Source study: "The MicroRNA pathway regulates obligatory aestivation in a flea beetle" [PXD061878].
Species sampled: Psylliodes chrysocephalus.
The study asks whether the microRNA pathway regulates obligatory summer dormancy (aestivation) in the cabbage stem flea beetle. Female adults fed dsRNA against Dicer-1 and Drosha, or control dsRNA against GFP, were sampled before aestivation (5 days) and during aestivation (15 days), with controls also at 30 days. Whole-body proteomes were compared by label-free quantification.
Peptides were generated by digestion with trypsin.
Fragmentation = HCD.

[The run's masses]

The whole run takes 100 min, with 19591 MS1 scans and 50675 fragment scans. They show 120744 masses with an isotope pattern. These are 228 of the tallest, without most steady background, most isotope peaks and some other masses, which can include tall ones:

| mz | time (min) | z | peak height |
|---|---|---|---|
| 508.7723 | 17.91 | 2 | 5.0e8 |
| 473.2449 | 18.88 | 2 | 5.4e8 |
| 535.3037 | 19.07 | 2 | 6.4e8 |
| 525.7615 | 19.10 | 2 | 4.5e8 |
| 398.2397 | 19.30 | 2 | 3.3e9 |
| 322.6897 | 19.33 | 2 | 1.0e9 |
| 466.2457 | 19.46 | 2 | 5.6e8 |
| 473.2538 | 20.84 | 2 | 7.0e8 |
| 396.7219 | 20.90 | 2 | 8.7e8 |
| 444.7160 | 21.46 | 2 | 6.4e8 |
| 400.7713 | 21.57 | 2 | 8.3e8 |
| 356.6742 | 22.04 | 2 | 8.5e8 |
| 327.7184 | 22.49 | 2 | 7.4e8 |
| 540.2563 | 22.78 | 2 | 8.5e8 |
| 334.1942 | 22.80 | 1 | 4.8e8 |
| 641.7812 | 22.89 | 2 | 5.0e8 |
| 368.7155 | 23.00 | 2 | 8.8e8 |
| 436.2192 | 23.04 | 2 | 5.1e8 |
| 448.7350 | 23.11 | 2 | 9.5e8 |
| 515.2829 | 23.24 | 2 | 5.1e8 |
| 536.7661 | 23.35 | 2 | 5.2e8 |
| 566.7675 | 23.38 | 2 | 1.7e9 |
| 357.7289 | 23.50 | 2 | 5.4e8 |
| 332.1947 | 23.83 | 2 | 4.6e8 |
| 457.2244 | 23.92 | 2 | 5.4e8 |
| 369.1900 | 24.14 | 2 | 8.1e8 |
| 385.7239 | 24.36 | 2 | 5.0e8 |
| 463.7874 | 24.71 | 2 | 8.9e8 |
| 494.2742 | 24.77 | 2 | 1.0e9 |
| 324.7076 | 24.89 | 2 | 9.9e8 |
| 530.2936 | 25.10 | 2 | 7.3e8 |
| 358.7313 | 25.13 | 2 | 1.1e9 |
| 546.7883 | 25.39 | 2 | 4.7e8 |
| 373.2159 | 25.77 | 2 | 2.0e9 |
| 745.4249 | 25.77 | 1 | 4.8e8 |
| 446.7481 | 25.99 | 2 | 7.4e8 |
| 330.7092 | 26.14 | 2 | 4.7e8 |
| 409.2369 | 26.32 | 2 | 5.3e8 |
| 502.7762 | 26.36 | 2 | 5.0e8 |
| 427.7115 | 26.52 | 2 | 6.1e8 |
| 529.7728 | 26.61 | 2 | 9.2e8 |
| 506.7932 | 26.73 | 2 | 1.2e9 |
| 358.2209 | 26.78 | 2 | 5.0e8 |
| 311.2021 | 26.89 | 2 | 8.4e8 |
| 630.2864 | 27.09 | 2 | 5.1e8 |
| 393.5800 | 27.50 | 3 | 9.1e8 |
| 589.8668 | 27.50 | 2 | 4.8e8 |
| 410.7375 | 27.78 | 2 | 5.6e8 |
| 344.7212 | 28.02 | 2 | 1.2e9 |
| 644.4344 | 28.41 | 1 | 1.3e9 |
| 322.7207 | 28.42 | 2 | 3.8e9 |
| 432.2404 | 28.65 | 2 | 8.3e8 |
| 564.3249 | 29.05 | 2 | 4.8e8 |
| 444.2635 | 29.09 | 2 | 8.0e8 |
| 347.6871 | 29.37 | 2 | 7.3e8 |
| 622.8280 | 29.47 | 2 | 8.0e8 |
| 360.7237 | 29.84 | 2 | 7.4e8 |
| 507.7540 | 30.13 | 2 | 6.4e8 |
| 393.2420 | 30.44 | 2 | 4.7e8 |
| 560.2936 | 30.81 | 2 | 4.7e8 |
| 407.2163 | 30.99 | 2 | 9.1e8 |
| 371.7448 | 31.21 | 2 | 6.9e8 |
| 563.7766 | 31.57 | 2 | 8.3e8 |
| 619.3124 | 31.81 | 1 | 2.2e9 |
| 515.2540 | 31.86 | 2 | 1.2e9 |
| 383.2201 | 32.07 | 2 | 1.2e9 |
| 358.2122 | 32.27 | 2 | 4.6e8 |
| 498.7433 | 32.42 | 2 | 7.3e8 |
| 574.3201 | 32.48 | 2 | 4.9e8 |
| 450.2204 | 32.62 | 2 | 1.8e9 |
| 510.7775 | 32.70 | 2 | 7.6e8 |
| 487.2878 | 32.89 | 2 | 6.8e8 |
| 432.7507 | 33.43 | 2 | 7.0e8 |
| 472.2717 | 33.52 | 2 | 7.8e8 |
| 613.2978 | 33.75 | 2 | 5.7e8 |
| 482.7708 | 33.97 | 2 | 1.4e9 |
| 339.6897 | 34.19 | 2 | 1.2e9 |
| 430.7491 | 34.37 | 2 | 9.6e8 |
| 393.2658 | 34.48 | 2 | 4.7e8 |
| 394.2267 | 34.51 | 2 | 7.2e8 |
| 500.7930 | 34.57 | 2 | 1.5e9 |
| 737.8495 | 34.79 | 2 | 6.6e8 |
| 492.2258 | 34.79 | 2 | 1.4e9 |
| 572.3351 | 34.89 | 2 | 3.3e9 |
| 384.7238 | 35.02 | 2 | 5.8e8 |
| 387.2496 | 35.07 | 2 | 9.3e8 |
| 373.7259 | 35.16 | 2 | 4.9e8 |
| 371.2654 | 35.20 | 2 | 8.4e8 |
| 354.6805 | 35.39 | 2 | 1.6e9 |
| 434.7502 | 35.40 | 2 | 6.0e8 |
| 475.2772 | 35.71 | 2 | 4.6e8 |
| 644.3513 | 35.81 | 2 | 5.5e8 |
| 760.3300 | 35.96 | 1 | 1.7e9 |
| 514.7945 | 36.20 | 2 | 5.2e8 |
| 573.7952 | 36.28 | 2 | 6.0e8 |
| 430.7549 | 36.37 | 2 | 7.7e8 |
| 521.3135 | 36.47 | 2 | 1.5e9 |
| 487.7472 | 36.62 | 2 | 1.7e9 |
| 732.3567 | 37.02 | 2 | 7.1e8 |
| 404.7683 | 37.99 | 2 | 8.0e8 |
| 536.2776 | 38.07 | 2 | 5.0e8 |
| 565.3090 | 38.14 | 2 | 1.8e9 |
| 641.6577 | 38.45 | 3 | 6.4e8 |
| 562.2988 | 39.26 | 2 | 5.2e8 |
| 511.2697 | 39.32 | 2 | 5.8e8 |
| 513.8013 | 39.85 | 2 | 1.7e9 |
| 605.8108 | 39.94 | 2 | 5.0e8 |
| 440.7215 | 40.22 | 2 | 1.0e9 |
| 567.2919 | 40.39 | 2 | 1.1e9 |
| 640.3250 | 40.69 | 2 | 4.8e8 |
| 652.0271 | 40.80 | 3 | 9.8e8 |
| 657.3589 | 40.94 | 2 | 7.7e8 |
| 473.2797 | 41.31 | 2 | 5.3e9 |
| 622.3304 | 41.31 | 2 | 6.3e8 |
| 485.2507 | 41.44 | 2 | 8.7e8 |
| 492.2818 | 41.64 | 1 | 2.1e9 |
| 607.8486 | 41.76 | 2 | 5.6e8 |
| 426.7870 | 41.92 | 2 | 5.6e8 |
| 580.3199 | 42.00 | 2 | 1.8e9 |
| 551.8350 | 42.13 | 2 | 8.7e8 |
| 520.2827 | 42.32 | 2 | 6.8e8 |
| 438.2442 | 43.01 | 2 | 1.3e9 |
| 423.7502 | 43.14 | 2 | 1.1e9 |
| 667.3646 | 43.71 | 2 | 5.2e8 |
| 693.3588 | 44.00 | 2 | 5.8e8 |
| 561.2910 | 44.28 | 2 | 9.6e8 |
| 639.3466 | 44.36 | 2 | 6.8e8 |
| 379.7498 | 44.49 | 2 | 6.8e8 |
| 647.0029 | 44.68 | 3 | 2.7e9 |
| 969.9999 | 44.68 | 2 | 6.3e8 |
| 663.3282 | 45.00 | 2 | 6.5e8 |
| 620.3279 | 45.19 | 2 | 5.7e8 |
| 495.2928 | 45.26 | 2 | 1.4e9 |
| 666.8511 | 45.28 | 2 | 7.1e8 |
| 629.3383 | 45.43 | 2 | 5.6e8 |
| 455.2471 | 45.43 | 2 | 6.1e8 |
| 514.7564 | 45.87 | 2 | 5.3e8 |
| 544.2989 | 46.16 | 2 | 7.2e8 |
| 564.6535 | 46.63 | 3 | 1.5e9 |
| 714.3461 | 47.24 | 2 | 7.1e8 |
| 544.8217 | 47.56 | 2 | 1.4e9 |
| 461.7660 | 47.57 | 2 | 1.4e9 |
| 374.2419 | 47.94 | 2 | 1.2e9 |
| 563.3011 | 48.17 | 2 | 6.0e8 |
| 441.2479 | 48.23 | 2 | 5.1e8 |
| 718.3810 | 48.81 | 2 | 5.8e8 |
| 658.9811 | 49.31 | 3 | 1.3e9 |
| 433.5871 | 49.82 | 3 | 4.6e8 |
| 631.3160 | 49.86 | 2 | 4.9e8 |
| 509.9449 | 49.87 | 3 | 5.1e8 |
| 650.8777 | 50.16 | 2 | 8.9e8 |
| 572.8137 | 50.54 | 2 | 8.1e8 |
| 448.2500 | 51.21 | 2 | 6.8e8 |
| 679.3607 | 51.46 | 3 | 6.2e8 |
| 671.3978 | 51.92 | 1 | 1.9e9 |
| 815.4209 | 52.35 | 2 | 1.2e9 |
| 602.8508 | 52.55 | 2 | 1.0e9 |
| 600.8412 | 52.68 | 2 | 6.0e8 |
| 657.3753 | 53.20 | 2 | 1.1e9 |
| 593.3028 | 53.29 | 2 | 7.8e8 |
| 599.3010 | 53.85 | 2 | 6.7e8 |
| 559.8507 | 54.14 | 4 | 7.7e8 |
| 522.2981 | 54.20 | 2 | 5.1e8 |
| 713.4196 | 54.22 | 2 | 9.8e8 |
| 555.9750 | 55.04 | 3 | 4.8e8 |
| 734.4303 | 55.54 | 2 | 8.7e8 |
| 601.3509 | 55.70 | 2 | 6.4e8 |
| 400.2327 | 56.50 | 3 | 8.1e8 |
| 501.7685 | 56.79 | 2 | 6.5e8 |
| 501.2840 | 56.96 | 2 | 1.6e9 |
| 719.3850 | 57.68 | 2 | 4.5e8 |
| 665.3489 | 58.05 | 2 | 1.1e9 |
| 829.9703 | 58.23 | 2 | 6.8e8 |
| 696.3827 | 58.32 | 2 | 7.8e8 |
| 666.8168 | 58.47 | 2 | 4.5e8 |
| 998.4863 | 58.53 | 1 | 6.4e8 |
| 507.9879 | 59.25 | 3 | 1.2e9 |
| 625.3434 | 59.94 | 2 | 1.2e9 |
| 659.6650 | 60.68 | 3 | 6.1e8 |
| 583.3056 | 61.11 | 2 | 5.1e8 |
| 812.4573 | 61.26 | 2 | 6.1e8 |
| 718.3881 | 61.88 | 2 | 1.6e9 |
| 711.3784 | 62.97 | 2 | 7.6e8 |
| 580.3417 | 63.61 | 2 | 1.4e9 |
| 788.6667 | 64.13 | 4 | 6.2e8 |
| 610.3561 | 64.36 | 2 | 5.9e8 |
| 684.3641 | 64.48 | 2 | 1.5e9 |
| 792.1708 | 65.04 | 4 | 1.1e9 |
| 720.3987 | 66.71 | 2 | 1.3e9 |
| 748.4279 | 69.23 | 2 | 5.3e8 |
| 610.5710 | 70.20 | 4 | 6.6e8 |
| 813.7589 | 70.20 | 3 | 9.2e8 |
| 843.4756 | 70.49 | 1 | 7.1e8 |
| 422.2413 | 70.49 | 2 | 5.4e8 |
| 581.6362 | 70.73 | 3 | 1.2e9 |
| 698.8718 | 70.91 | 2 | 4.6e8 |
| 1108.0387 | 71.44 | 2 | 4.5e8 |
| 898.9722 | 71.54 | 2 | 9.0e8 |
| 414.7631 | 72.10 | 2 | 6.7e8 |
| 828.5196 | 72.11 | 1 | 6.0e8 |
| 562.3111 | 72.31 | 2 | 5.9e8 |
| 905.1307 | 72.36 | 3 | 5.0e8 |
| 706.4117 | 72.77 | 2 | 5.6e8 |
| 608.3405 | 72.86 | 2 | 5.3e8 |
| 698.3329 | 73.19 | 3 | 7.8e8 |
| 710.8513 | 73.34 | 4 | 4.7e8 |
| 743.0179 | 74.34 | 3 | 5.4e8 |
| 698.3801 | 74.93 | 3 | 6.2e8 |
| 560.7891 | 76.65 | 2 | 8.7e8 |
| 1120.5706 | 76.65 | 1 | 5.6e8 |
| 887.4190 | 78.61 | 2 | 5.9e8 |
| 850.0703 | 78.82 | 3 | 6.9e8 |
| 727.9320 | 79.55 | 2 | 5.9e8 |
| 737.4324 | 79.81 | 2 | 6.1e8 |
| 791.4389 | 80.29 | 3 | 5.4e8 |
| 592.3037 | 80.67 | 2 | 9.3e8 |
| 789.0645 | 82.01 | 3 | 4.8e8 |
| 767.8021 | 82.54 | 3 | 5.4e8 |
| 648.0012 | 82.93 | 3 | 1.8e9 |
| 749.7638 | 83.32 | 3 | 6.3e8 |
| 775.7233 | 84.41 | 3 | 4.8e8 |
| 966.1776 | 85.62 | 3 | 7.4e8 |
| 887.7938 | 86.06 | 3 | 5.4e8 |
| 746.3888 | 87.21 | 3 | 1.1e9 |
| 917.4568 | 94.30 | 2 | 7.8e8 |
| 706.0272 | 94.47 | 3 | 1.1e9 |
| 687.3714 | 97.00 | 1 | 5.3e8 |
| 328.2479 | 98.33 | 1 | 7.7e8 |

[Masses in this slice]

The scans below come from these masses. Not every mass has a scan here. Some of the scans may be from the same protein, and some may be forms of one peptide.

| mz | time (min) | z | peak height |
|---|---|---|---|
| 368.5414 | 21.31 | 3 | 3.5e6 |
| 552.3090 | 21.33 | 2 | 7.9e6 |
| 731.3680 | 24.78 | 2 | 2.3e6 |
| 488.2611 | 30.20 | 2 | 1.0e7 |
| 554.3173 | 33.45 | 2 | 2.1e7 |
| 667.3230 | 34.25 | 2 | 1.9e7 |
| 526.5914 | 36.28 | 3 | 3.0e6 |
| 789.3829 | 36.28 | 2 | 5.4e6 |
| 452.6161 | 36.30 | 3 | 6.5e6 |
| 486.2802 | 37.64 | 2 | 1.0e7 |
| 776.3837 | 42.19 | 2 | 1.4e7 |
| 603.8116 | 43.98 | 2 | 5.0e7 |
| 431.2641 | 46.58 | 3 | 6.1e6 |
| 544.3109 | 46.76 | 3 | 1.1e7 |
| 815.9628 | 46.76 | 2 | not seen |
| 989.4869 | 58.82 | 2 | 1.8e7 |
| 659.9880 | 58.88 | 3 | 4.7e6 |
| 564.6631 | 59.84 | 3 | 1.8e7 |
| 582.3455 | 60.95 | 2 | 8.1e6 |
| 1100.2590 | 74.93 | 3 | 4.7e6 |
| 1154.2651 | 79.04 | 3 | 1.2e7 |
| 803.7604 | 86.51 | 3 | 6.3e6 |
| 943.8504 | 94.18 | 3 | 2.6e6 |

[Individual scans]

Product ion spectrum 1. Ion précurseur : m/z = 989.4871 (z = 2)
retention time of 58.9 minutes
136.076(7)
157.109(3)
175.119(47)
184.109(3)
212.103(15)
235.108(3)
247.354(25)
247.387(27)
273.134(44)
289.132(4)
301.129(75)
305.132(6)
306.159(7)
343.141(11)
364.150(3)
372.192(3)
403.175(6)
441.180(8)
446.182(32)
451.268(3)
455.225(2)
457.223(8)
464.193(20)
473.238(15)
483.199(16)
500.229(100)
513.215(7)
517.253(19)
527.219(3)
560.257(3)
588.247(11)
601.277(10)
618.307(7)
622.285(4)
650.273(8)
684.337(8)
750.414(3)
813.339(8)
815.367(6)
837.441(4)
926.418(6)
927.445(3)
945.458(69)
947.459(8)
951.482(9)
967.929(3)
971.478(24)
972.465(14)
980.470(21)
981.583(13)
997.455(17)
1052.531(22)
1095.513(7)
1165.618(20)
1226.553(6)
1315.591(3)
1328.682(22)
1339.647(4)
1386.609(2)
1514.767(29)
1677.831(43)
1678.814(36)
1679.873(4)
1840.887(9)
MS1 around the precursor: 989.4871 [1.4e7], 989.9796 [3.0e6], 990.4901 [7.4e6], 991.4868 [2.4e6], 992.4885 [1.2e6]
Peptide call: HYYWYLTNSGIEYLR - 90%
From: Plectin/eS10 N-terminal domain-containing protein (PSYICH_LOCUS13341, A0A9P0GLL9)
Identified fragments:
y1 175.119
y3 451.268
y6 750.414
y7 837.441
y8 951.482
y9 1052.531
y10 1165.618
y11 1328.682
y12 1514.767
y13 1677.831
y14 1840.887
b2 301.129
b3 464.193
b4 650.273
b5 813.339
b6 926.418
y1-H2O 157.109
b3-H2O 446.182
a2 273.134
prec-H2O 2+ 980.470
int YYW 513.215
immonium Y 136.076

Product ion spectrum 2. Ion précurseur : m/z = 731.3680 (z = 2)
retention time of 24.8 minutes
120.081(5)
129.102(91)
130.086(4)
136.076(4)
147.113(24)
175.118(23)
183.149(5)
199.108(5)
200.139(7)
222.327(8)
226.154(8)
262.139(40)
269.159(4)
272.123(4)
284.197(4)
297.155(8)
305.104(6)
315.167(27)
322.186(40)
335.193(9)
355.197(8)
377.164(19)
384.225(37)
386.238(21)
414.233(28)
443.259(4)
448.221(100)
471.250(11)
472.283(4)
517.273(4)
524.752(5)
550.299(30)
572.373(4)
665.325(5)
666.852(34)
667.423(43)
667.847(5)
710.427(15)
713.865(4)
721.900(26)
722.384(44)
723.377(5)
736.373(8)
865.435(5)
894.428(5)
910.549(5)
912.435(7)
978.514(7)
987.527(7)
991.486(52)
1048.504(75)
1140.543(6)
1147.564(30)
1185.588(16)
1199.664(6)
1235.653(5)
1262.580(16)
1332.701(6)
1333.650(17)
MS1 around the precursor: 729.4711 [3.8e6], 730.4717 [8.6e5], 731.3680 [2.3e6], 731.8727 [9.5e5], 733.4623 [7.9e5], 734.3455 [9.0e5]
Peptide call: KADVGPGTADVEFR - 99%
From: Plectin/eS10 N-terminal domain-containing protein (PSYICH_LOCUS13341, A0A9P0GLL9)
Identified fragments:
y1 175.118
y2 322.186
y4 550.299
y5 665.325
y6 736.373
y8 894.428
y9 991.486
y10 1048.504
y10 2+ 524.752
y11 1147.564
y12 1262.580
y13 1333.650
b2 200.139
b3 315.167
b4 414.233
b5 471.250
b10 912.435
b12 1140.543
b3-H2O 297.155
a4 386.238
a5 443.259
int DVG 272.123
immonium F 120.081

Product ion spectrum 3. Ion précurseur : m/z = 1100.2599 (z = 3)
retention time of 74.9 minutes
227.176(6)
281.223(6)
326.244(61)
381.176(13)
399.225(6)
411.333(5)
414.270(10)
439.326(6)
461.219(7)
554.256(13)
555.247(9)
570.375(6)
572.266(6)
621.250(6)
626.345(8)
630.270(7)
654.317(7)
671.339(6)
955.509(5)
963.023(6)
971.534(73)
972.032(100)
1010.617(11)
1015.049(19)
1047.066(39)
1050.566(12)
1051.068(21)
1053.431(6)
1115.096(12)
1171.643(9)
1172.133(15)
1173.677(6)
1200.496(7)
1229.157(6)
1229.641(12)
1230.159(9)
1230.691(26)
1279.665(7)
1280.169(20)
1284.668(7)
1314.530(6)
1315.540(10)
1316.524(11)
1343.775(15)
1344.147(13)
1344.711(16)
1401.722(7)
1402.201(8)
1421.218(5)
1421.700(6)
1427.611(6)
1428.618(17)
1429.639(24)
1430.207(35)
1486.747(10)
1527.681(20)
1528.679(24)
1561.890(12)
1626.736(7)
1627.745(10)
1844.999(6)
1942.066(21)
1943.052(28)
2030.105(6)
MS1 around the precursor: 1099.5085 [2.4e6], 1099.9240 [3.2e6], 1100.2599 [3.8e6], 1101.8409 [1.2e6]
Peptide call: IVLIGDGATDLEASPPADAFIGYGGNVIRPAVK picked at isotope +2 - 98%
From: Phosphoserine phosphatase (PSYICH_LOCUS497, A0A9P0CCH7)
Identified fragments:
y4 414.270
y5 570.375
y10 1010.617
y11 1173.677
y12 1230.691
y13 1343.775
y15 1561.890
y18 1844.999
y19 1942.066
y19 2+ 971.534
y20 2+ 1015.049
y21 2+ 1050.566
y22 2+ 1115.096
y23 2+ 1171.643
y24 2+ 1229.157
y25 2+ 1279.665
b3 326.244
b4 439.326
b10 955.509
y19-NH3 2+ 963.023
y29-NH3 2+ 1421.218
a4 411.333
int PPAD 381.176
int LIGD 399.225
y19 2+ M+1 972.032
y21 2+ M+1 1051.068
y25 2+ M+1 1280.169

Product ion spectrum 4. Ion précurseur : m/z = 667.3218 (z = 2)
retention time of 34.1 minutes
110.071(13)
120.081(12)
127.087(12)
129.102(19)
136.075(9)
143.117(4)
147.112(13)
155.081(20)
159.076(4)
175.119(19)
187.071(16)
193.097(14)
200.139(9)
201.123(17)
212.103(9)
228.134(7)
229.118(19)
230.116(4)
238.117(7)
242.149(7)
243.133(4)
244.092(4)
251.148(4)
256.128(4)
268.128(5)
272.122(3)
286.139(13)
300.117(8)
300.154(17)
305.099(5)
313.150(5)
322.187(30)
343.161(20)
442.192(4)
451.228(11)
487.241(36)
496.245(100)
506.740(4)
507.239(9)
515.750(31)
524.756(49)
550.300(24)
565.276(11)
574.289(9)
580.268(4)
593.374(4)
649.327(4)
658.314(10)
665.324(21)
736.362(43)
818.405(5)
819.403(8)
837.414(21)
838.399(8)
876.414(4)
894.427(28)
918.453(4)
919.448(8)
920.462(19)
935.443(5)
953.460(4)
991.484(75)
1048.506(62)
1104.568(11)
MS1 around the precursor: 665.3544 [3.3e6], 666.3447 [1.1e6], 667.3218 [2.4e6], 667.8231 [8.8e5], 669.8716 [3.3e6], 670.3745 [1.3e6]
Against scan 2, this peptide measures about 128.09 Da lighter. Shared peaks include scan 2's y2, y4, y5, y6, y8, y9, y10 and y10 2+. Shifted by that mass: that scan's b3 to 187.071 (b2 here), b4 to 286.139 (b3 here), b5 to 343.161 (b4 here).
Peptide call: ADVGPGTADVEFR - 99%
From: Plectin/eS10 N-terminal domain-containing protein (PSYICH_LOCUS13341, A0A9P0GLL9)
Identified fragments:
y1 175.119
y2 322.187
y3 451.228
y4 550.300
y5 665.324
y6 736.362
y7 837.414
y8 894.427
y9 991.484
y9 2+ 496.245
y10 1048.506
y10 2+ 524.756
y11 2+ 574.289
b2 187.071
b3 286.139
b4 343.161
y7-H2O 819.403
y8-H2O 876.414
y9-H2O 2+ 487.241
y10-H2O 2+ 515.750
b3-H2O 268.128
b7-H2O 580.268
a2 159.076
prec-H2O 2+ 658.314
int GP-CO 127.087
int GP 155.081
int VE-CO 201.123
int GPG 212.103
int VE 229.118
int PGT-H2O 238.117
int PGT 256.128
int DVG 272.122
int GPGT 313.150
int PGTAD 442.192
immonium F 120.081

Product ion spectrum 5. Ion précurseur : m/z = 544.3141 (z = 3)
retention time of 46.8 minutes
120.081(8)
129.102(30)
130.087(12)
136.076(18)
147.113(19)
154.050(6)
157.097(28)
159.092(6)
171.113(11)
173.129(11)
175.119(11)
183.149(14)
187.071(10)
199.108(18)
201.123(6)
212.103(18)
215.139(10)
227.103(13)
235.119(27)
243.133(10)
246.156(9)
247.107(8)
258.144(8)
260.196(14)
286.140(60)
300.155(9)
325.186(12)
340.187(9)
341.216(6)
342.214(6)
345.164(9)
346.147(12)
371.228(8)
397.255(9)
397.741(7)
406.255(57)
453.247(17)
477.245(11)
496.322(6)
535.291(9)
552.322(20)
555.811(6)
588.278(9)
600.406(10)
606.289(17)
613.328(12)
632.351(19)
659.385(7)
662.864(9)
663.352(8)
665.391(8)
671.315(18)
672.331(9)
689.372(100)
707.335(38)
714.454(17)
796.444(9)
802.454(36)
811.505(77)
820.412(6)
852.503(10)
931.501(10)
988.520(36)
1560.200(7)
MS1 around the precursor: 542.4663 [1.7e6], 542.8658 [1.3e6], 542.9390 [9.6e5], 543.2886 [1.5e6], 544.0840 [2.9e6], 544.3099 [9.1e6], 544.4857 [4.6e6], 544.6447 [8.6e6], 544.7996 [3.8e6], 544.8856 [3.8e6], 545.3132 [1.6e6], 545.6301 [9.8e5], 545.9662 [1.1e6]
Peptide call: HPELETIPNLQVIK - 90%
From: Plectin/eS10 N-terminal domain-containing protein (PSYICH_LOCUS13341, A0A9P0GLL9)
Identified fragments:
y1 147.113
y2 260.196
y5 600.406
y6 714.454
y7 811.505
y7 2+ 406.255
b2 235.119
b4 477.245
b5 606.289
b6 707.335
b7 820.412
y1-H2O 129.102
y1-NH3 130.087
y7-NH3 2+ 397.741
b3-H2O 346.147
b5-H2O 588.278
b6-H2O 2+ 345.164
int IPN 325.186
int PEL 340.187
int LQV 341.216
int PNLQ 453.247
Likely co-fragmented peptide: VGEIGSWLAR (2+), giving b2 157.097, y1 175.119, y2 246.156, b3 286.140, y5 632.351, y6 689.372, y7 802.454, y8 931.501, y9 988.520

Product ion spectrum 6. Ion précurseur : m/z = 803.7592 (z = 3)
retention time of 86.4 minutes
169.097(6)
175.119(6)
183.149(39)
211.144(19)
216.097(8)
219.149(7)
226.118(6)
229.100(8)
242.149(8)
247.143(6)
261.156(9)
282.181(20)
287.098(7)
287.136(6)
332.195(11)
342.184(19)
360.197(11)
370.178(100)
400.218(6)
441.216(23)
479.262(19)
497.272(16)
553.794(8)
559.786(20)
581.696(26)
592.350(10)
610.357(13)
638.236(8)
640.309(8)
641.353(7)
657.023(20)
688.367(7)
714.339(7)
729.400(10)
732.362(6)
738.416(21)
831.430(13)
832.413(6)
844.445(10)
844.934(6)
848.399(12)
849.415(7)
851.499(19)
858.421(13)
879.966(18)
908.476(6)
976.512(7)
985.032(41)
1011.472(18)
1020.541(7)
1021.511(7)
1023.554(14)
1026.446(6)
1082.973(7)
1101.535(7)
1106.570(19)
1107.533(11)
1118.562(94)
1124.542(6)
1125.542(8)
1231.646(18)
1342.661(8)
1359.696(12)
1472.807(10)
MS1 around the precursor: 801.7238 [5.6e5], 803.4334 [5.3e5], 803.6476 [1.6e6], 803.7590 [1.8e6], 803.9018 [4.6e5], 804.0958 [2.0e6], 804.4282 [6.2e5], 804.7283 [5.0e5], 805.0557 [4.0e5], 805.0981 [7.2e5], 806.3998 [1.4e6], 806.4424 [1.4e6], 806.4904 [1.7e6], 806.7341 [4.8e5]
Peptide call: C[+39.9949]IIAPIASQLQIPYEHIFANK - 70% / another sequence or form - 30%
From: Phosphoserine phosphatase (PSYICH_LOCUS497, A0A9P0CCH7), if the peptide is right
Identified fragments:
y2 261.156
y3 332.195
y4 479.262
y5 592.350
y6 729.400
y8 1021.511
y9 1118.562
y9 2+ 559.786
y10 1231.646
y11 1359.696
y12 1472.807
y14 2+ 844.445
y15 2+ 879.966
y17 2+ 985.032
y18 2+ 1020.541
b3 370.178
b4 441.216
y9-NH3 1101.535
y11-NH3 1342.661
y17-NH3 2+ 976.512
a2 229.100
a3 342.184
int AP 169.097
int PI-CO 183.149
int PI 211.144
int SQ 216.097
int QL 242.149
int IAP 282.181
int ASQ 287.136
int IASQ 400.218
int PIASQ 497.272
int PIASQL 610.357
int PYEHI 640.309

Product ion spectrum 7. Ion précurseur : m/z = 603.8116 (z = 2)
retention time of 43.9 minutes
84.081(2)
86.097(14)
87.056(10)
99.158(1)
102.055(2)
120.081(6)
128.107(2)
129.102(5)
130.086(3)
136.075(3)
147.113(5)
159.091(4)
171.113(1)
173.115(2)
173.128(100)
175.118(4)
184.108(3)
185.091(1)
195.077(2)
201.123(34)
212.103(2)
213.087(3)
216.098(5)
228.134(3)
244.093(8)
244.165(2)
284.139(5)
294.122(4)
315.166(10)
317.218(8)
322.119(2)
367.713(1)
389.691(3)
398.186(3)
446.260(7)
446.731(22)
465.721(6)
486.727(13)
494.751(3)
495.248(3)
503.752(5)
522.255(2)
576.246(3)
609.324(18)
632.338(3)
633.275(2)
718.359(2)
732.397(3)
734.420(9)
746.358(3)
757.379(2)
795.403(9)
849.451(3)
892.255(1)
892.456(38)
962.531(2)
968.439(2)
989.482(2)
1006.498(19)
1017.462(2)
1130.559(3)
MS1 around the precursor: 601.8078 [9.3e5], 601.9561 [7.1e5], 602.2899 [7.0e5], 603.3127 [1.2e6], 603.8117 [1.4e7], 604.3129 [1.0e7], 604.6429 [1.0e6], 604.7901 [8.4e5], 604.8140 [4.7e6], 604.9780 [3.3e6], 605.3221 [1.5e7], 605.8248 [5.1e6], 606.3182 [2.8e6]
Peptide call: SINPWYEGLK - 99%
From: Translocator protein (PSYICH_LOCUS15644, A0A9P0GL14)
Identified fragments:
y1 147.113
y3 317.218
y4 446.260
y5 609.324
y6 795.403
y7 892.456
y7 2+ 446.731
y8 1006.498
y8 2+ 503.752
b2 201.123
b3 315.166
y1-H2O 129.102
y1-NH3 130.086
y6-NH3 2+ 389.691
y8-H2O 2+ 494.751
a2 173.128
int GL 171.113
int NP-CO 184.108
int NP 212.103
int IN 228.134
int PW 284.139
int PWYE 576.246
immonium K-NH3 84.081
immonium L/I 86.097
immonium N 87.056
immonium E 102.055
immonium Y 136.075
immonium W 159.091
y8-H2O 2+ M+1 495.248

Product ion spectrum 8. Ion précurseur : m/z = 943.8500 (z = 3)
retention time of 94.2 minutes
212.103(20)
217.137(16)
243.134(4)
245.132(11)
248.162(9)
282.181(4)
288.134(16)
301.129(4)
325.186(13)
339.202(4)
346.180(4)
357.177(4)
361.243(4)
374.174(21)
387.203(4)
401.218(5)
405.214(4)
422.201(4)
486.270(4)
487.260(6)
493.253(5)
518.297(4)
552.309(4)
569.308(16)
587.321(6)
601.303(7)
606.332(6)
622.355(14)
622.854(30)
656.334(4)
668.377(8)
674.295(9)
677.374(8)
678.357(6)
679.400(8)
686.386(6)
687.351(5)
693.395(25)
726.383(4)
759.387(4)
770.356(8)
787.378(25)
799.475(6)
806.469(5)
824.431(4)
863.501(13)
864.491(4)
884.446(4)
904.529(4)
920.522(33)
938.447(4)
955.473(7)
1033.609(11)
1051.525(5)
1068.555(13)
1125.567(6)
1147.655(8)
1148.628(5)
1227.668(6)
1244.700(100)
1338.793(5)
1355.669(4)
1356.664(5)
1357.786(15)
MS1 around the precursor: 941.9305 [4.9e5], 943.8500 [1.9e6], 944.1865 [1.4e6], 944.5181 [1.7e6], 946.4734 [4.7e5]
Peptide call: MIEINWPAIGFTVLPNLGGIAGGFITK - 99%
From: Translocator protein (PSYICH_LOCUS15644, A0A9P0GL14)
Identified fragments:
y2 248.162
y3 361.243
y6 622.355
y7 693.395
y8 806.469
y9 863.501
y10 920.522
y11 1033.609
y12 1147.655
y13 1244.700
y13 2+ 622.854
y14 1357.786
y14 2+ 679.400
b2 245.132
b3 374.174
b4 487.260
b5 601.303
b6 787.378
b7 884.446
b8 955.473
b9 1068.555
b10 1125.567
y13-NH3 1227.668
b6-NH3 770.356
b8-NH3 938.447
b9-NH3 1051.525
b12-H2O 1355.669
b12-NH3 1356.664
a2 217.137
a3 346.180
a6 759.387
int PN 212.103
int IE 243.134
int PAI 282.181
int NW 301.129
int LPN 325.186
int PAIG 339.202
int EIN 357.177
int GFTV 405.214
int PAIGF 486.270
int PAIGFT 587.321

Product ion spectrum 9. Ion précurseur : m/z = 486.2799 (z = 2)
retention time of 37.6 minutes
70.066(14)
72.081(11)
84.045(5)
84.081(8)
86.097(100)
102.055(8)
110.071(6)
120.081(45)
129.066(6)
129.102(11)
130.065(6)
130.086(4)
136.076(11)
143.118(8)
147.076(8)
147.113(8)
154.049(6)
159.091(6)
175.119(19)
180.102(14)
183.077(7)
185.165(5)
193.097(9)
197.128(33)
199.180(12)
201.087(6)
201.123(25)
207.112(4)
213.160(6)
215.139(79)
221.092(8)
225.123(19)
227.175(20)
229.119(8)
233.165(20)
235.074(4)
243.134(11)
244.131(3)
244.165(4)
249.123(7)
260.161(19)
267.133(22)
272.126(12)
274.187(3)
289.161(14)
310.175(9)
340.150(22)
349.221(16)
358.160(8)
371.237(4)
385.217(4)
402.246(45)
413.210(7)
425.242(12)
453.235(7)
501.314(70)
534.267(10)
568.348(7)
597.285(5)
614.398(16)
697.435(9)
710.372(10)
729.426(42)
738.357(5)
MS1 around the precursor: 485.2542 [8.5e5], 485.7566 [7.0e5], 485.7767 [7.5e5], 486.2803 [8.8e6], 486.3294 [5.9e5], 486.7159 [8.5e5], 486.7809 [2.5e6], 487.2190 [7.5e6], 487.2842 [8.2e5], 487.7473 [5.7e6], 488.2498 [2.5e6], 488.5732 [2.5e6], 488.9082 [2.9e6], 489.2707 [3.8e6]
Peptide call: EIDIVINR - 99%
From: Deoxyribose-phosphate aldolase (PSYICH_LOCUS5729, A0A9P0G7C3)
Identified fragments:
y1 175.119
y2 289.161
y3 402.246
y4 501.314
y5 614.398
y6 729.426
b2 243.134
b3 358.160
y3-NH3 385.217
b2-H2O 225.123
b3-H2O 340.150
b4-H2O 453.235
a1 102.055
a2 215.139
int IV-CO 185.165
int ID-CO 201.123
int IV 213.160
int ID 229.119
immonium V 72.081
immonium E-H2O 84.045
immonium L/I 86.097

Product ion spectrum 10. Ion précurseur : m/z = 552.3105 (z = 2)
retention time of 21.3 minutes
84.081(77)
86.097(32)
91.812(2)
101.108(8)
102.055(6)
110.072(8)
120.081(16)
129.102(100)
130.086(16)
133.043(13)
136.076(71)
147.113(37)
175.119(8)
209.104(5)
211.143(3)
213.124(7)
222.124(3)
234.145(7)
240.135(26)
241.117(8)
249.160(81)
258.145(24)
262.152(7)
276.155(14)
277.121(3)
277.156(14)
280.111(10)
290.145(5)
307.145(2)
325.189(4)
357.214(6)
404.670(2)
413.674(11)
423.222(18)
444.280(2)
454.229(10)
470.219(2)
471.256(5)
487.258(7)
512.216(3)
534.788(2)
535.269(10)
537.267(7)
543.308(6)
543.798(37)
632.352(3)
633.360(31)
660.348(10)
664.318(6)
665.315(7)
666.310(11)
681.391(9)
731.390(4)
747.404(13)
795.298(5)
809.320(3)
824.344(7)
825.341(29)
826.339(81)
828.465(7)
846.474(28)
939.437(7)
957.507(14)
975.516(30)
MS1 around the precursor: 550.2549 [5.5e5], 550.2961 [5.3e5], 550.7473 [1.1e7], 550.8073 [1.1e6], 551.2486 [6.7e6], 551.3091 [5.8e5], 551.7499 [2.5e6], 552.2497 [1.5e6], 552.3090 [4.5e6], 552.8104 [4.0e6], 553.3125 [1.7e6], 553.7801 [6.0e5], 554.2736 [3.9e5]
Peptide call: KEVNPLFEK - 99%
From: 60S ribosomal protein L7a (PSYICH_LOCUS13198, A0A9P0D8N5)
Identified fragments:
y1 147.113
y2 276.155
y3 423.222
y5 633.360
y6 747.404
y7 846.474
y8 975.516
b2 258.145
b3 357.214
b4 471.256
b6 681.391
b7 828.465
b8 957.507
y1-H2O 129.102
y1-NH3 130.086
b2-H2O 240.135
b2-NH3 241.117
b4-NH3 454.229
a1 101.108
prec-H2O 2+ 543.308
prec-NH3 2+ 543.798
int NPL 325.189
int PLFE 487.258
immonium K-NH3 84.081
immonium L/I 86.097
immonium E 102.055
immonium F 120.081

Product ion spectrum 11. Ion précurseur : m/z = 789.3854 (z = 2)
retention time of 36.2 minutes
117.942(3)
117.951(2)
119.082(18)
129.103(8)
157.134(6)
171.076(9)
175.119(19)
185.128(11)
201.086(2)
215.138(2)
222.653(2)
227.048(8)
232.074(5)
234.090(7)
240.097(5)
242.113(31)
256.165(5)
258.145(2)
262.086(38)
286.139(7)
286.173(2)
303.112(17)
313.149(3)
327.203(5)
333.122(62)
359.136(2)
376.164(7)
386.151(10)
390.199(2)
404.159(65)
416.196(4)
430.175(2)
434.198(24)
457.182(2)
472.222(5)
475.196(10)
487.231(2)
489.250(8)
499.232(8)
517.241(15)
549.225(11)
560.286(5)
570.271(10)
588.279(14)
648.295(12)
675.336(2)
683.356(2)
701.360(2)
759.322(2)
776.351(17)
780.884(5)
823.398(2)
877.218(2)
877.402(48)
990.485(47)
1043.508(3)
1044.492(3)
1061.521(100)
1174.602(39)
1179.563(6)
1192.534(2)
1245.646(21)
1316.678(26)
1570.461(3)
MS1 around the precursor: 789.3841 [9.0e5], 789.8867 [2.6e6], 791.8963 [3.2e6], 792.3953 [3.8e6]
Peptide call: TC[+57.0215]AAIALTQVDSGDR - 99%
From: 60S ribosomal protein L7a (PSYICH_LOCUS13198, A0A9P0D8N5)
Identified fragments:
y1 175.119
y4 434.198
y5 549.225
y6 648.295
y7 776.351
y8 877.402
y9 990.485
y10 1061.521
y11 1174.602
y12 1245.646
y13 1316.678
b2 262.086
b3 333.122
b4 404.159
b5 517.241
b6 588.279
b7 701.360
y7-NH3 759.322
y9-NH3 2+ 487.231
y10-H2O 1043.508
y10-NH3 1044.492
b4-H2O 386.151
b5-H2O 499.232
b6-H2O 570.271
b7-H2O 683.356
a2 234.090
a4 376.164
a5 489.250
a6 560.286
int AI-CO 157.134
int AI 185.128
int LT 215.138
int C[+57.0215]A 232.074
int AAI 256.165
int C[+57.0215]AA 303.112
int AAIA 327.203
int C[+57.0215]AAI 416.196

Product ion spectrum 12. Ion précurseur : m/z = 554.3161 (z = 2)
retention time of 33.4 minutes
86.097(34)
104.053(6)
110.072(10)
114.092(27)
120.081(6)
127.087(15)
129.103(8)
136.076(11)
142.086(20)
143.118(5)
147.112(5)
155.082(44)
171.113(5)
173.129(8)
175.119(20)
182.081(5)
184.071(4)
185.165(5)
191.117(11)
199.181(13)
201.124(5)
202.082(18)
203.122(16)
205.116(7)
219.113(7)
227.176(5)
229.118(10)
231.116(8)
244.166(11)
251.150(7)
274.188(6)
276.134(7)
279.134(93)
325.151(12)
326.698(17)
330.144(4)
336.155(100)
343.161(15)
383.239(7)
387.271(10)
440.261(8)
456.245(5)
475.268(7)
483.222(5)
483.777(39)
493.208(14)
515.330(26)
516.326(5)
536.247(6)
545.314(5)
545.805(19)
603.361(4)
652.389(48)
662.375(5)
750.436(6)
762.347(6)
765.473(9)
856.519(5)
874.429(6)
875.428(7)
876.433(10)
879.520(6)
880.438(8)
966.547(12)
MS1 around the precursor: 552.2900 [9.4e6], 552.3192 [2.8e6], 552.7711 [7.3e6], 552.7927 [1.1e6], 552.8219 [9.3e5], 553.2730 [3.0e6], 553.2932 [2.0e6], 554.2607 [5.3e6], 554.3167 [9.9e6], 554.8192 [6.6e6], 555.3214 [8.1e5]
Peptide call: [+42.0106]-VSNIHQIVR - 99%
From: Phosphoserine phosphatase (PSYICH_LOCUS497, A0A9P0CCH7)
Identified fragments:
y1 175.119
y2 274.188
y3 387.271
y4 515.330
y5 652.389
y5 2+ 326.698
y6 765.473
y6 2+ 383.239
y7 879.520
y7 2+ 440.261
y8 966.547
y8 2+ 483.777
b1 142.086
b2 229.118
b3 343.161
b4 456.245
y8-NH3 2+ 475.268
b3-H2O 325.151
a1 114.092
a2 201.124
prec-H2O 2+ 545.314
prec-NH3 2+ 545.805
int SN-H2O 184.071
int SN 202.082
int IH 251.150
immonium L/I 86.097
immonium H 110.072

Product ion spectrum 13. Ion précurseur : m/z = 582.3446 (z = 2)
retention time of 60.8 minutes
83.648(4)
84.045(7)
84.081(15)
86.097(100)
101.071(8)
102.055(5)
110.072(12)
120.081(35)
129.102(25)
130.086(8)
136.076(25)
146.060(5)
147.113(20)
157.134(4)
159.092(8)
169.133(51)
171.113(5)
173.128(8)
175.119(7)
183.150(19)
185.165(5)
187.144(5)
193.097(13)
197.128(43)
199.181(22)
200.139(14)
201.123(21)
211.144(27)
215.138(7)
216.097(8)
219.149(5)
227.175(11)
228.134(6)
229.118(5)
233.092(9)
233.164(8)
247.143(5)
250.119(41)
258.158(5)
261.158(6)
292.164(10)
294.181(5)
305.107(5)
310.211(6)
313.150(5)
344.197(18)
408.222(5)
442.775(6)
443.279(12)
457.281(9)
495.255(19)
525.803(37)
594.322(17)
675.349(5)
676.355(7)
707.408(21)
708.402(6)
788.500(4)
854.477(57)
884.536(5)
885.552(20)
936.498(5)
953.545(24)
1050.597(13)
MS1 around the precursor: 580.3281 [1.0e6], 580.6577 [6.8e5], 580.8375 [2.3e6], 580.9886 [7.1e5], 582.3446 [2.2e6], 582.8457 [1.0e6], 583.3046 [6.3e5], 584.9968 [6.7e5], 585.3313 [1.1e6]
Peptide call: IPVFLVSGGFK - 99%
From: Phosphoserine phosphatase (PSYICH_LOCUS497, A0A9P0CCH7)
Identified fragments:
y1 147.113
y2 294.181
y4 408.222
y5 495.255
y6 594.322
y7 707.408
y8 854.477
y9 953.545
y10 1050.597
y10 2+ 525.803
b2 211.144
b3 310.211
b4 457.281
y1-H2O 129.102
y1-NH3 130.086
a2 183.150
int PV-CO 169.133
int PV 197.128
int VF-CO 219.149
int FL-CO 233.164
int VF 247.143
int FL 261.158
int PVF 344.197
immonium K-NH3 84.081
immonium L/I 86.097
immonium F 120.081

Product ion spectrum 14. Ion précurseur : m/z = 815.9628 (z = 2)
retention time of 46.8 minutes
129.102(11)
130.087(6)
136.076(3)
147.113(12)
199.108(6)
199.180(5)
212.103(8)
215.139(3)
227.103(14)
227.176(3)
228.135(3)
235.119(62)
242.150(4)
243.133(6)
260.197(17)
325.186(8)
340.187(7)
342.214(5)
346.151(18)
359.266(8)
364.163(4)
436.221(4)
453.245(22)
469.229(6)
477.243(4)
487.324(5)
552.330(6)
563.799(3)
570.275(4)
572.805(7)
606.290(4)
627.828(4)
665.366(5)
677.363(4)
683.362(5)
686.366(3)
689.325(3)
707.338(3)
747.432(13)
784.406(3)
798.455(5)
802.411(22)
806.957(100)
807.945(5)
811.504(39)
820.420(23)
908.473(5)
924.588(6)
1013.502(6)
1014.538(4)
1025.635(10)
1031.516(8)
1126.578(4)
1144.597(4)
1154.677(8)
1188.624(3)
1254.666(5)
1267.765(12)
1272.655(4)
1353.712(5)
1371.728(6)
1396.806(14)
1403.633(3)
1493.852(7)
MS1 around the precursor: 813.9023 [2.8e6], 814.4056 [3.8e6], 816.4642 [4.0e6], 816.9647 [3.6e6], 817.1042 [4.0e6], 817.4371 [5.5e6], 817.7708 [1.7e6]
The same neutral mass as scan 5, in a different charge state and at about the same time. Recurring here: that scan's b2, b4, b5, b6, b7, y1, y2 and y7.
Peptide call: HPELETIPNLQVIK - 99%
From: Plectin/eS10 N-terminal domain-containing protein (PSYICH_LOCUS13341, A0A9P0GLL9)
Identified fragments:
y1 147.113
y2 260.197
y3 359.266
y4 487.324
y7 811.504
y8 924.588
y9 1025.635
y10 1154.677
y11 1267.765
y12 1396.806
y13 1493.852
y13 2+ 747.432
b2 235.119
b3 364.163
b4 477.243
b5 606.290
b6 707.338
b7 820.420
b9 1031.516
b10 1144.597
b10 2+ 572.805
b11 1272.655
b12 1371.728
b12 2+ 686.366
y1-H2O 129.102
y1-NH3 130.087
b3-H2O 346.151
b6-H2O 689.325
b7-H2O 802.411
b9-H2O 1013.502
b10-H2O 2+ 563.799
b11-H2O 2+ 627.828
b12-H2O 1353.712
b12-H2O 2+ 677.363
prec-H2O 2+ 806.957
int PE-CO 199.108
int PN 212.103
int TI 215.139
int PE 227.103
int NL 228.135
int LQ 242.150
int EL 243.133
int IPN 325.186
int PEL 340.187
int PNLQ 453.245
int PELE 469.229
int PELET 570.275
int PELETI 683.362

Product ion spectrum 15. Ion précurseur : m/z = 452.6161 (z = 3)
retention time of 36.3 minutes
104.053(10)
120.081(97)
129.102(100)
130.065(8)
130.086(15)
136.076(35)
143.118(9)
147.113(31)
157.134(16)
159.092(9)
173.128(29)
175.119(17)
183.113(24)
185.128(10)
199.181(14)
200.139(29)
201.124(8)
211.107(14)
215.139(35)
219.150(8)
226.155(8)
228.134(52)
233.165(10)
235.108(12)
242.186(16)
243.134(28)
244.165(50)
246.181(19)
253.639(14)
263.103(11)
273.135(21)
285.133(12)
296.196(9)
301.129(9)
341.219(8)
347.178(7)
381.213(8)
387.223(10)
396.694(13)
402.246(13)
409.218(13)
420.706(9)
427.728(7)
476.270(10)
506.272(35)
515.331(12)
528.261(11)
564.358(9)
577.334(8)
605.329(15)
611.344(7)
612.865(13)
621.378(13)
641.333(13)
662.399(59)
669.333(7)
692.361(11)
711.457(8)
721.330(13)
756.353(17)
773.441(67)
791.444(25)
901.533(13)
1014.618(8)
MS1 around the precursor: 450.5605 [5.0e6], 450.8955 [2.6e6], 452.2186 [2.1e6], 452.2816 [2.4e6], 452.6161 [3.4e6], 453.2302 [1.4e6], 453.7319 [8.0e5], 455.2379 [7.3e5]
Peptide call: LNILKPSLTEVK picked at isotope +1 - 99%
From: Phosphoserine phosphatase (PSYICH_LOCUS497, A0A9P0CCH7)
Identified fragments:
y1 147.113
y2 246.181
y4 476.270
y7 773.441
y7 2+ 387.223
y8 901.533
y9 1014.618
y10 2+ 564.358
y11 2+ 621.378
b2 228.134
b3 341.219
y1-H2O 129.102
y1-NH3 130.086
y11-NH3 2+ 612.865
b2-NH3 211.107
a2 200.139

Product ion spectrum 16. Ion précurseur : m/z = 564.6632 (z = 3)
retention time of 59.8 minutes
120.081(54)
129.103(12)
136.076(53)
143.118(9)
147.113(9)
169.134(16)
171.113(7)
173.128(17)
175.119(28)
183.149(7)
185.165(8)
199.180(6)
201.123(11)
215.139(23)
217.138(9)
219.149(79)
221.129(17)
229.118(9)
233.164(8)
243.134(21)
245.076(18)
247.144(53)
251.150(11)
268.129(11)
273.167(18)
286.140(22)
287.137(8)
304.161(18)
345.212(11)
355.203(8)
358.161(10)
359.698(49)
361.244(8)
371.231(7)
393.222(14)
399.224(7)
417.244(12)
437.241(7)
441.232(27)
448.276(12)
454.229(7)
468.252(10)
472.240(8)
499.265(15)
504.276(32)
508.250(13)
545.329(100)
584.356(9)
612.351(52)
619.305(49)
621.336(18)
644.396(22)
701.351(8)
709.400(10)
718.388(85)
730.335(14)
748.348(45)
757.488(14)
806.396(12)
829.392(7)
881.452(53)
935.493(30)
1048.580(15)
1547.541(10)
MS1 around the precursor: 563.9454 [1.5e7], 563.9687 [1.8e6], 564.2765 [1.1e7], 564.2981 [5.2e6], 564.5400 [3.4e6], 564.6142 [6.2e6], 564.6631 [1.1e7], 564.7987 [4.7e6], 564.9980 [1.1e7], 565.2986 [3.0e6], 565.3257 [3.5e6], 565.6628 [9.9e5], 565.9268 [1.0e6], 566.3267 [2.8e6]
Peptide call: TFLHLPPEIVPSTLK - 98%
From: Plectin/eS10 N-terminal domain-containing protein (PSYICH_LOCUS13341, A0A9P0GLL9)
Identified fragments:
y1 147.113
y3 361.244
y4 448.276
y5 545.329
y5 2+ 273.167
y6 644.396
b4 499.265
b5 612.351
b6 709.400
b6 2+ 355.203
b8 935.493
b8 2+ 468.252
b9 1048.580
y1-H2O 129.103
a2 221.129
a5 584.356
int PST-H2O 268.129
int PST 286.140
int PSTL 399.224
int LPPE 437.241
immonium F 120.081
Likely co-fragmented peptide: LEQTLDELEDSLER (3+), giving y1 175.119, b2 243.134, y2 304.161, y3 417.244, b4 472.240, y4 504.276, y5 619.305, y6 748.348, b7 829.392

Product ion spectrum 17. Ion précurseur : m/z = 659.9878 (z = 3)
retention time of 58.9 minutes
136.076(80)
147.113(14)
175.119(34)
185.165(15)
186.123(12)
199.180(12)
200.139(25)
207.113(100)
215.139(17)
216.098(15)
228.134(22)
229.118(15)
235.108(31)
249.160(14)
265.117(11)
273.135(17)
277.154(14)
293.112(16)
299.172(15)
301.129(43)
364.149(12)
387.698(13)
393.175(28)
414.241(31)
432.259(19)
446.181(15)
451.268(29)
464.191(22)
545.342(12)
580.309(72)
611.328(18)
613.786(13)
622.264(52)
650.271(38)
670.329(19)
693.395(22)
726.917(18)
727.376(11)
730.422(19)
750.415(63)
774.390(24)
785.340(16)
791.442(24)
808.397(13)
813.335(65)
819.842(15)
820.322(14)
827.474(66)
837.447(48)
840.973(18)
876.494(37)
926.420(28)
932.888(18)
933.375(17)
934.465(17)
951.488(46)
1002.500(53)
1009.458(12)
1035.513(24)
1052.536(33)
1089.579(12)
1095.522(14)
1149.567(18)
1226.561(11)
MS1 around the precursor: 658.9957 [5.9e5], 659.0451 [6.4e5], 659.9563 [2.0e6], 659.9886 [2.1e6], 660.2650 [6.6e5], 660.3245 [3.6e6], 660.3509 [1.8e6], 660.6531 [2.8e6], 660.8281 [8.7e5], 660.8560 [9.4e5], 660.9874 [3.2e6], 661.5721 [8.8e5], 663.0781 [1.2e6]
Same neutral mass as scan 1, in a different charge state and at about the same time. The peaks in common include scan 1's b5, b6, y1, y3, y6, y7, y8 and y9.
Peptide call: HYYWYLTNSGIEYLR - 99%
From: Plectin/eS10 N-terminal domain-containing protein (PSYICH_LOCUS13341, A0A9P0GLL9)
Identified fragments:
y1 175.119
y3 451.268
y4 580.309
y5 693.395
y6 750.415
y7 837.447
y8 951.488
y9 1052.536
b2 301.129
b3 464.191
b4 650.271
b5 813.335
b6 926.420
y8-NH3 934.465
y9-NH3 1035.513
b3-H2O 446.181
b7-H2O 1009.458
a2 273.135
a5 785.340
int LT 215.139
int TN 216.098
int YL-CO 249.160
int EY-CO 265.117
int YL 277.154
int EY 293.112
immonium Y 136.076

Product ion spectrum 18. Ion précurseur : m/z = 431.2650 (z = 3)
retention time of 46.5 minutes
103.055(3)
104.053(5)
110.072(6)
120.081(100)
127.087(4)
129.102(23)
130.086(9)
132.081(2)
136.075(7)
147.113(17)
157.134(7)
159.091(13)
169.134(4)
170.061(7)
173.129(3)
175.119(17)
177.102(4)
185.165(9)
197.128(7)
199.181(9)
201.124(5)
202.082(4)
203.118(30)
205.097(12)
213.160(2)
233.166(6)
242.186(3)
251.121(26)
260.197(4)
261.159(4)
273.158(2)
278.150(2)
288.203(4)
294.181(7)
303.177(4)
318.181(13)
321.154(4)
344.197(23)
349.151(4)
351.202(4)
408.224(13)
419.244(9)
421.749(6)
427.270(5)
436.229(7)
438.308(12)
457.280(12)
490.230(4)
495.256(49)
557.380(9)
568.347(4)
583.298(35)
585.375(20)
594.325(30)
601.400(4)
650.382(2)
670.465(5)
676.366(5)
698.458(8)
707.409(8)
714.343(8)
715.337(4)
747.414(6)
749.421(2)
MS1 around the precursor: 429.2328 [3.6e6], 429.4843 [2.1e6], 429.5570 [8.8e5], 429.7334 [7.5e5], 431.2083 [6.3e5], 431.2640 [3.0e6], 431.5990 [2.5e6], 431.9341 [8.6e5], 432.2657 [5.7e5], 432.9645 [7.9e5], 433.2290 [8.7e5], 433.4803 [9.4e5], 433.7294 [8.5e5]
Relative to scan 13, this peptide measures about 128.10 Da heavier. Recurring here: that scan's y1, y2, y4, y5, y6 and y7. Shifted by that mass: scan 13's b3 to 438.308 (b4 here), b4 to 585.375 (b5 here).
Peptide call: KIPVFLVSGGFK - 99%
From: Phosphoserine phosphatase (PSYICH_LOCUS497, A0A9P0CCH7)
Identified fragments:
y1 147.113
y2 294.181
y3 351.202
y4 408.224
y5 495.256
y6 594.325
y7 707.409
b2 242.186
b4 438.308
b5 585.375
b6 698.458
y1-H2O 129.102
y1-NH3 130.086
b5-NH3 568.347
a5 557.380
a6 670.465
int PV-CO 169.134
int GF-CO 177.102
int LV-CO 185.165
int PV 197.128
int SGG 202.082
int GF 205.097
int LV 213.160
int FL-CO 233.166
int FL 261.159
int PVF 344.197
int SGGF 349.151
int IPVF 457.280
immonium F 120.081

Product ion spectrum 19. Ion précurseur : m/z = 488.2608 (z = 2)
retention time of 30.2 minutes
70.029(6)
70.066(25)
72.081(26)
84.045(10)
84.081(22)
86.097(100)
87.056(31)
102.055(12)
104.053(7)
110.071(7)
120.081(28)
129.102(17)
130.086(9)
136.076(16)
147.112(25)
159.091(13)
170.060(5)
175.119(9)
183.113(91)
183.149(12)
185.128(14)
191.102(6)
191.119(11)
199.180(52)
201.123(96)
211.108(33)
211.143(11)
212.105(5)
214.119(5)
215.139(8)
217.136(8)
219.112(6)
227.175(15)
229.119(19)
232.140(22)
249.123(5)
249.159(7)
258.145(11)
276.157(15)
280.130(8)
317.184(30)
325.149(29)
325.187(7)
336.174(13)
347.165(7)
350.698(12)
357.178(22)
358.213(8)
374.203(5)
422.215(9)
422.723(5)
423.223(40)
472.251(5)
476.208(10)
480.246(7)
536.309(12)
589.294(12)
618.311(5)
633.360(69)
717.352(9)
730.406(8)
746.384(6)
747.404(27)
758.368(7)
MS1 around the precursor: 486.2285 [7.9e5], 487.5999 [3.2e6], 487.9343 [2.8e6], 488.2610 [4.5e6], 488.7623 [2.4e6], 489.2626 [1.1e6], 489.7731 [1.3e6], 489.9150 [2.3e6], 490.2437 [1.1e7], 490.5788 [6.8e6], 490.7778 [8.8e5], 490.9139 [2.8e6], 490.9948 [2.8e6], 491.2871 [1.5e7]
Relative to scan 10, this peptide measures about 128.10 Da lighter. Shared peaks include scan 10's y1, y2, y3, y5 and y6. Moved by the same mass: scan 10's b3 to 229.119 (b2 here).
Peptide call: EVNPLFEK - 95%
From: 60S ribosomal protein L7a (PSYICH_LOCUS13198, A0A9P0D8N5)
Identified fragments:
y1 147.112
y2 276.157
y3 423.223
y4 536.309
y5 633.360
y5 2+ 317.184
y6 747.404
y6 2+ 374.203
b2 229.119
y1-H2O 129.102
y1-NH3 130.086
y2-H2O 258.145
b2-H2O 211.108
b3-H2O 325.149
a1 102.055
a2 201.123
int PL-CO 183.149
int PL 211.143
int NP 212.105
int VN 214.119
int NPL 325.187
int PLF 358.213
immonium P 70.066
immonium V 72.081
immonium E-H2O 84.045
immonium K-NH3 84.081
immonium L/I 86.097
immonium N 87.056
immonium F 120.081

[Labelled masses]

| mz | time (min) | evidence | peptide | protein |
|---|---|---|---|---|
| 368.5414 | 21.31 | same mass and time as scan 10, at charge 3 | KEVNPLFEK | 60S ribosomal protein L7a (A0A9P0D8N5) |
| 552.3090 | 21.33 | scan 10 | KEVNPLFEK | 60S ribosomal protein L7a (A0A9P0D8N5) |
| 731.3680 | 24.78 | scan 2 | KADVGPGTADVEFR | Plectin/eS10 N-terminal domain-containing protein (A0A9P0GLL9) |
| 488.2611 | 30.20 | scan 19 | EVNPLFEK | 60S ribosomal protein L7a (A0A9P0D8N5) |
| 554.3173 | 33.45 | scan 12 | [+42.0106]-VSNIHQIVR | Phosphoserine phosphatase (A0A9P0CCH7) |
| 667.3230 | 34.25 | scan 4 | ADVGPGTADVEFR | Plectin/eS10 N-terminal domain-containing protein (A0A9P0GLL9) |
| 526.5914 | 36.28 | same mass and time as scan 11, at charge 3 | TC[+57.0215]AAIALTQVDSGDR | 60S ribosomal protein L7a (A0A9P0D8N5) |
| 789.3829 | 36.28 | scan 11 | TC[+57.0215]AAIALTQVDSGDR | 60S ribosomal protein L7a (A0A9P0D8N5) |
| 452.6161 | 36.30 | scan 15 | LNILKPSLTEVK picked at isotope +1 | Phosphoserine phosphatase (A0A9P0CCH7) |
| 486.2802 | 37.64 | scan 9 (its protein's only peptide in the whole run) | EIDIVINR | Deoxyribose-phosphate aldolase (A0A9P0G7C3) (rests on one peptide) |
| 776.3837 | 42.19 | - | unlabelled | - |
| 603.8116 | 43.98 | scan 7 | SINPWYEGLK | Translocator protein (A0A9P0GL14) |
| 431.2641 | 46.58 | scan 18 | KIPVFLVSGGFK | Phosphoserine phosphatase (A0A9P0CCH7) |
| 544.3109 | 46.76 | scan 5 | HPELETIPNLQVIK | Plectin/eS10 N-terminal domain-containing protein (A0A9P0GLL9) |
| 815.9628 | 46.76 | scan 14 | HPELETIPNLQVIK | Plectin/eS10 N-terminal domain-containing protein (A0A9P0GLL9) |
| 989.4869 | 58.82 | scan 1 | HYYWYLTNSGIEYLR | Plectin/eS10 N-terminal domain-containing protein (A0A9P0GLL9) |
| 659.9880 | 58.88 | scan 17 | HYYWYLTNSGIEYLR | Plectin/eS10 N-terminal domain-containing protein (A0A9P0GLL9) |
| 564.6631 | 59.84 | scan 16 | TFLHLPPEIVPSTLK | Plectin/eS10 N-terminal domain-containing protein (A0A9P0GLL9) |
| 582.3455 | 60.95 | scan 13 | IPVFLVSGGFK | Phosphoserine phosphatase (A0A9P0CCH7) |
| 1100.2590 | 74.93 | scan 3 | IVLIGDGATDLEASPPADAFIGYGGNVIRPAVK picked at isotope +2 | Phosphoserine phosphatase (A0A9P0CCH7) |
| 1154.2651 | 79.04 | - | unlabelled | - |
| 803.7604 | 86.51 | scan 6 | C[+39.9949]IIAPIASQLQIPYEHIFANK (uncertain) | Phosphoserine phosphatase (A0A9P0CCH7), if the peptide is right |
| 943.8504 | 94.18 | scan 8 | MIEINWPAIGFTVLPNLGGIAGGFITK | Translocator protein (A0A9P0GL14) |

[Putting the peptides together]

- Scans 1, 2, 4, 5, 14, 16 and 17: 5 peptides of Plectin/eS10 N-terminal domain-containing protein (PSYICH_LOCUS13341, A0A9P0GLL9). These scans cover residues 32-45, 64-93 and 134-147 of its 157 residues.
- Scans 3, 12, 13, 15 and 18: 5 peptides of Phosphoserine phosphatase (PSYICH_LOCUS497, A0A9P0CCH7). These scans cover residues 2-10, 64-75, 100-111 and 172-204 of its 223 residues. Scan 6 may belong here too.
- Scans 7 and 8: 2 peptides of Translocator protein (PSYICH_LOCUS15644, A0A9P0GL14). These scans cover residues 1-27 and 29-38 of its 168 residues.
- Scans 10, 11 and 19: 3 peptides of 60S ribosomal protein L7a (PSYICH_LOCUS13198, A0A9P0D8N5). These scans cover residues 28-36 and 200-214 of its 268 residues.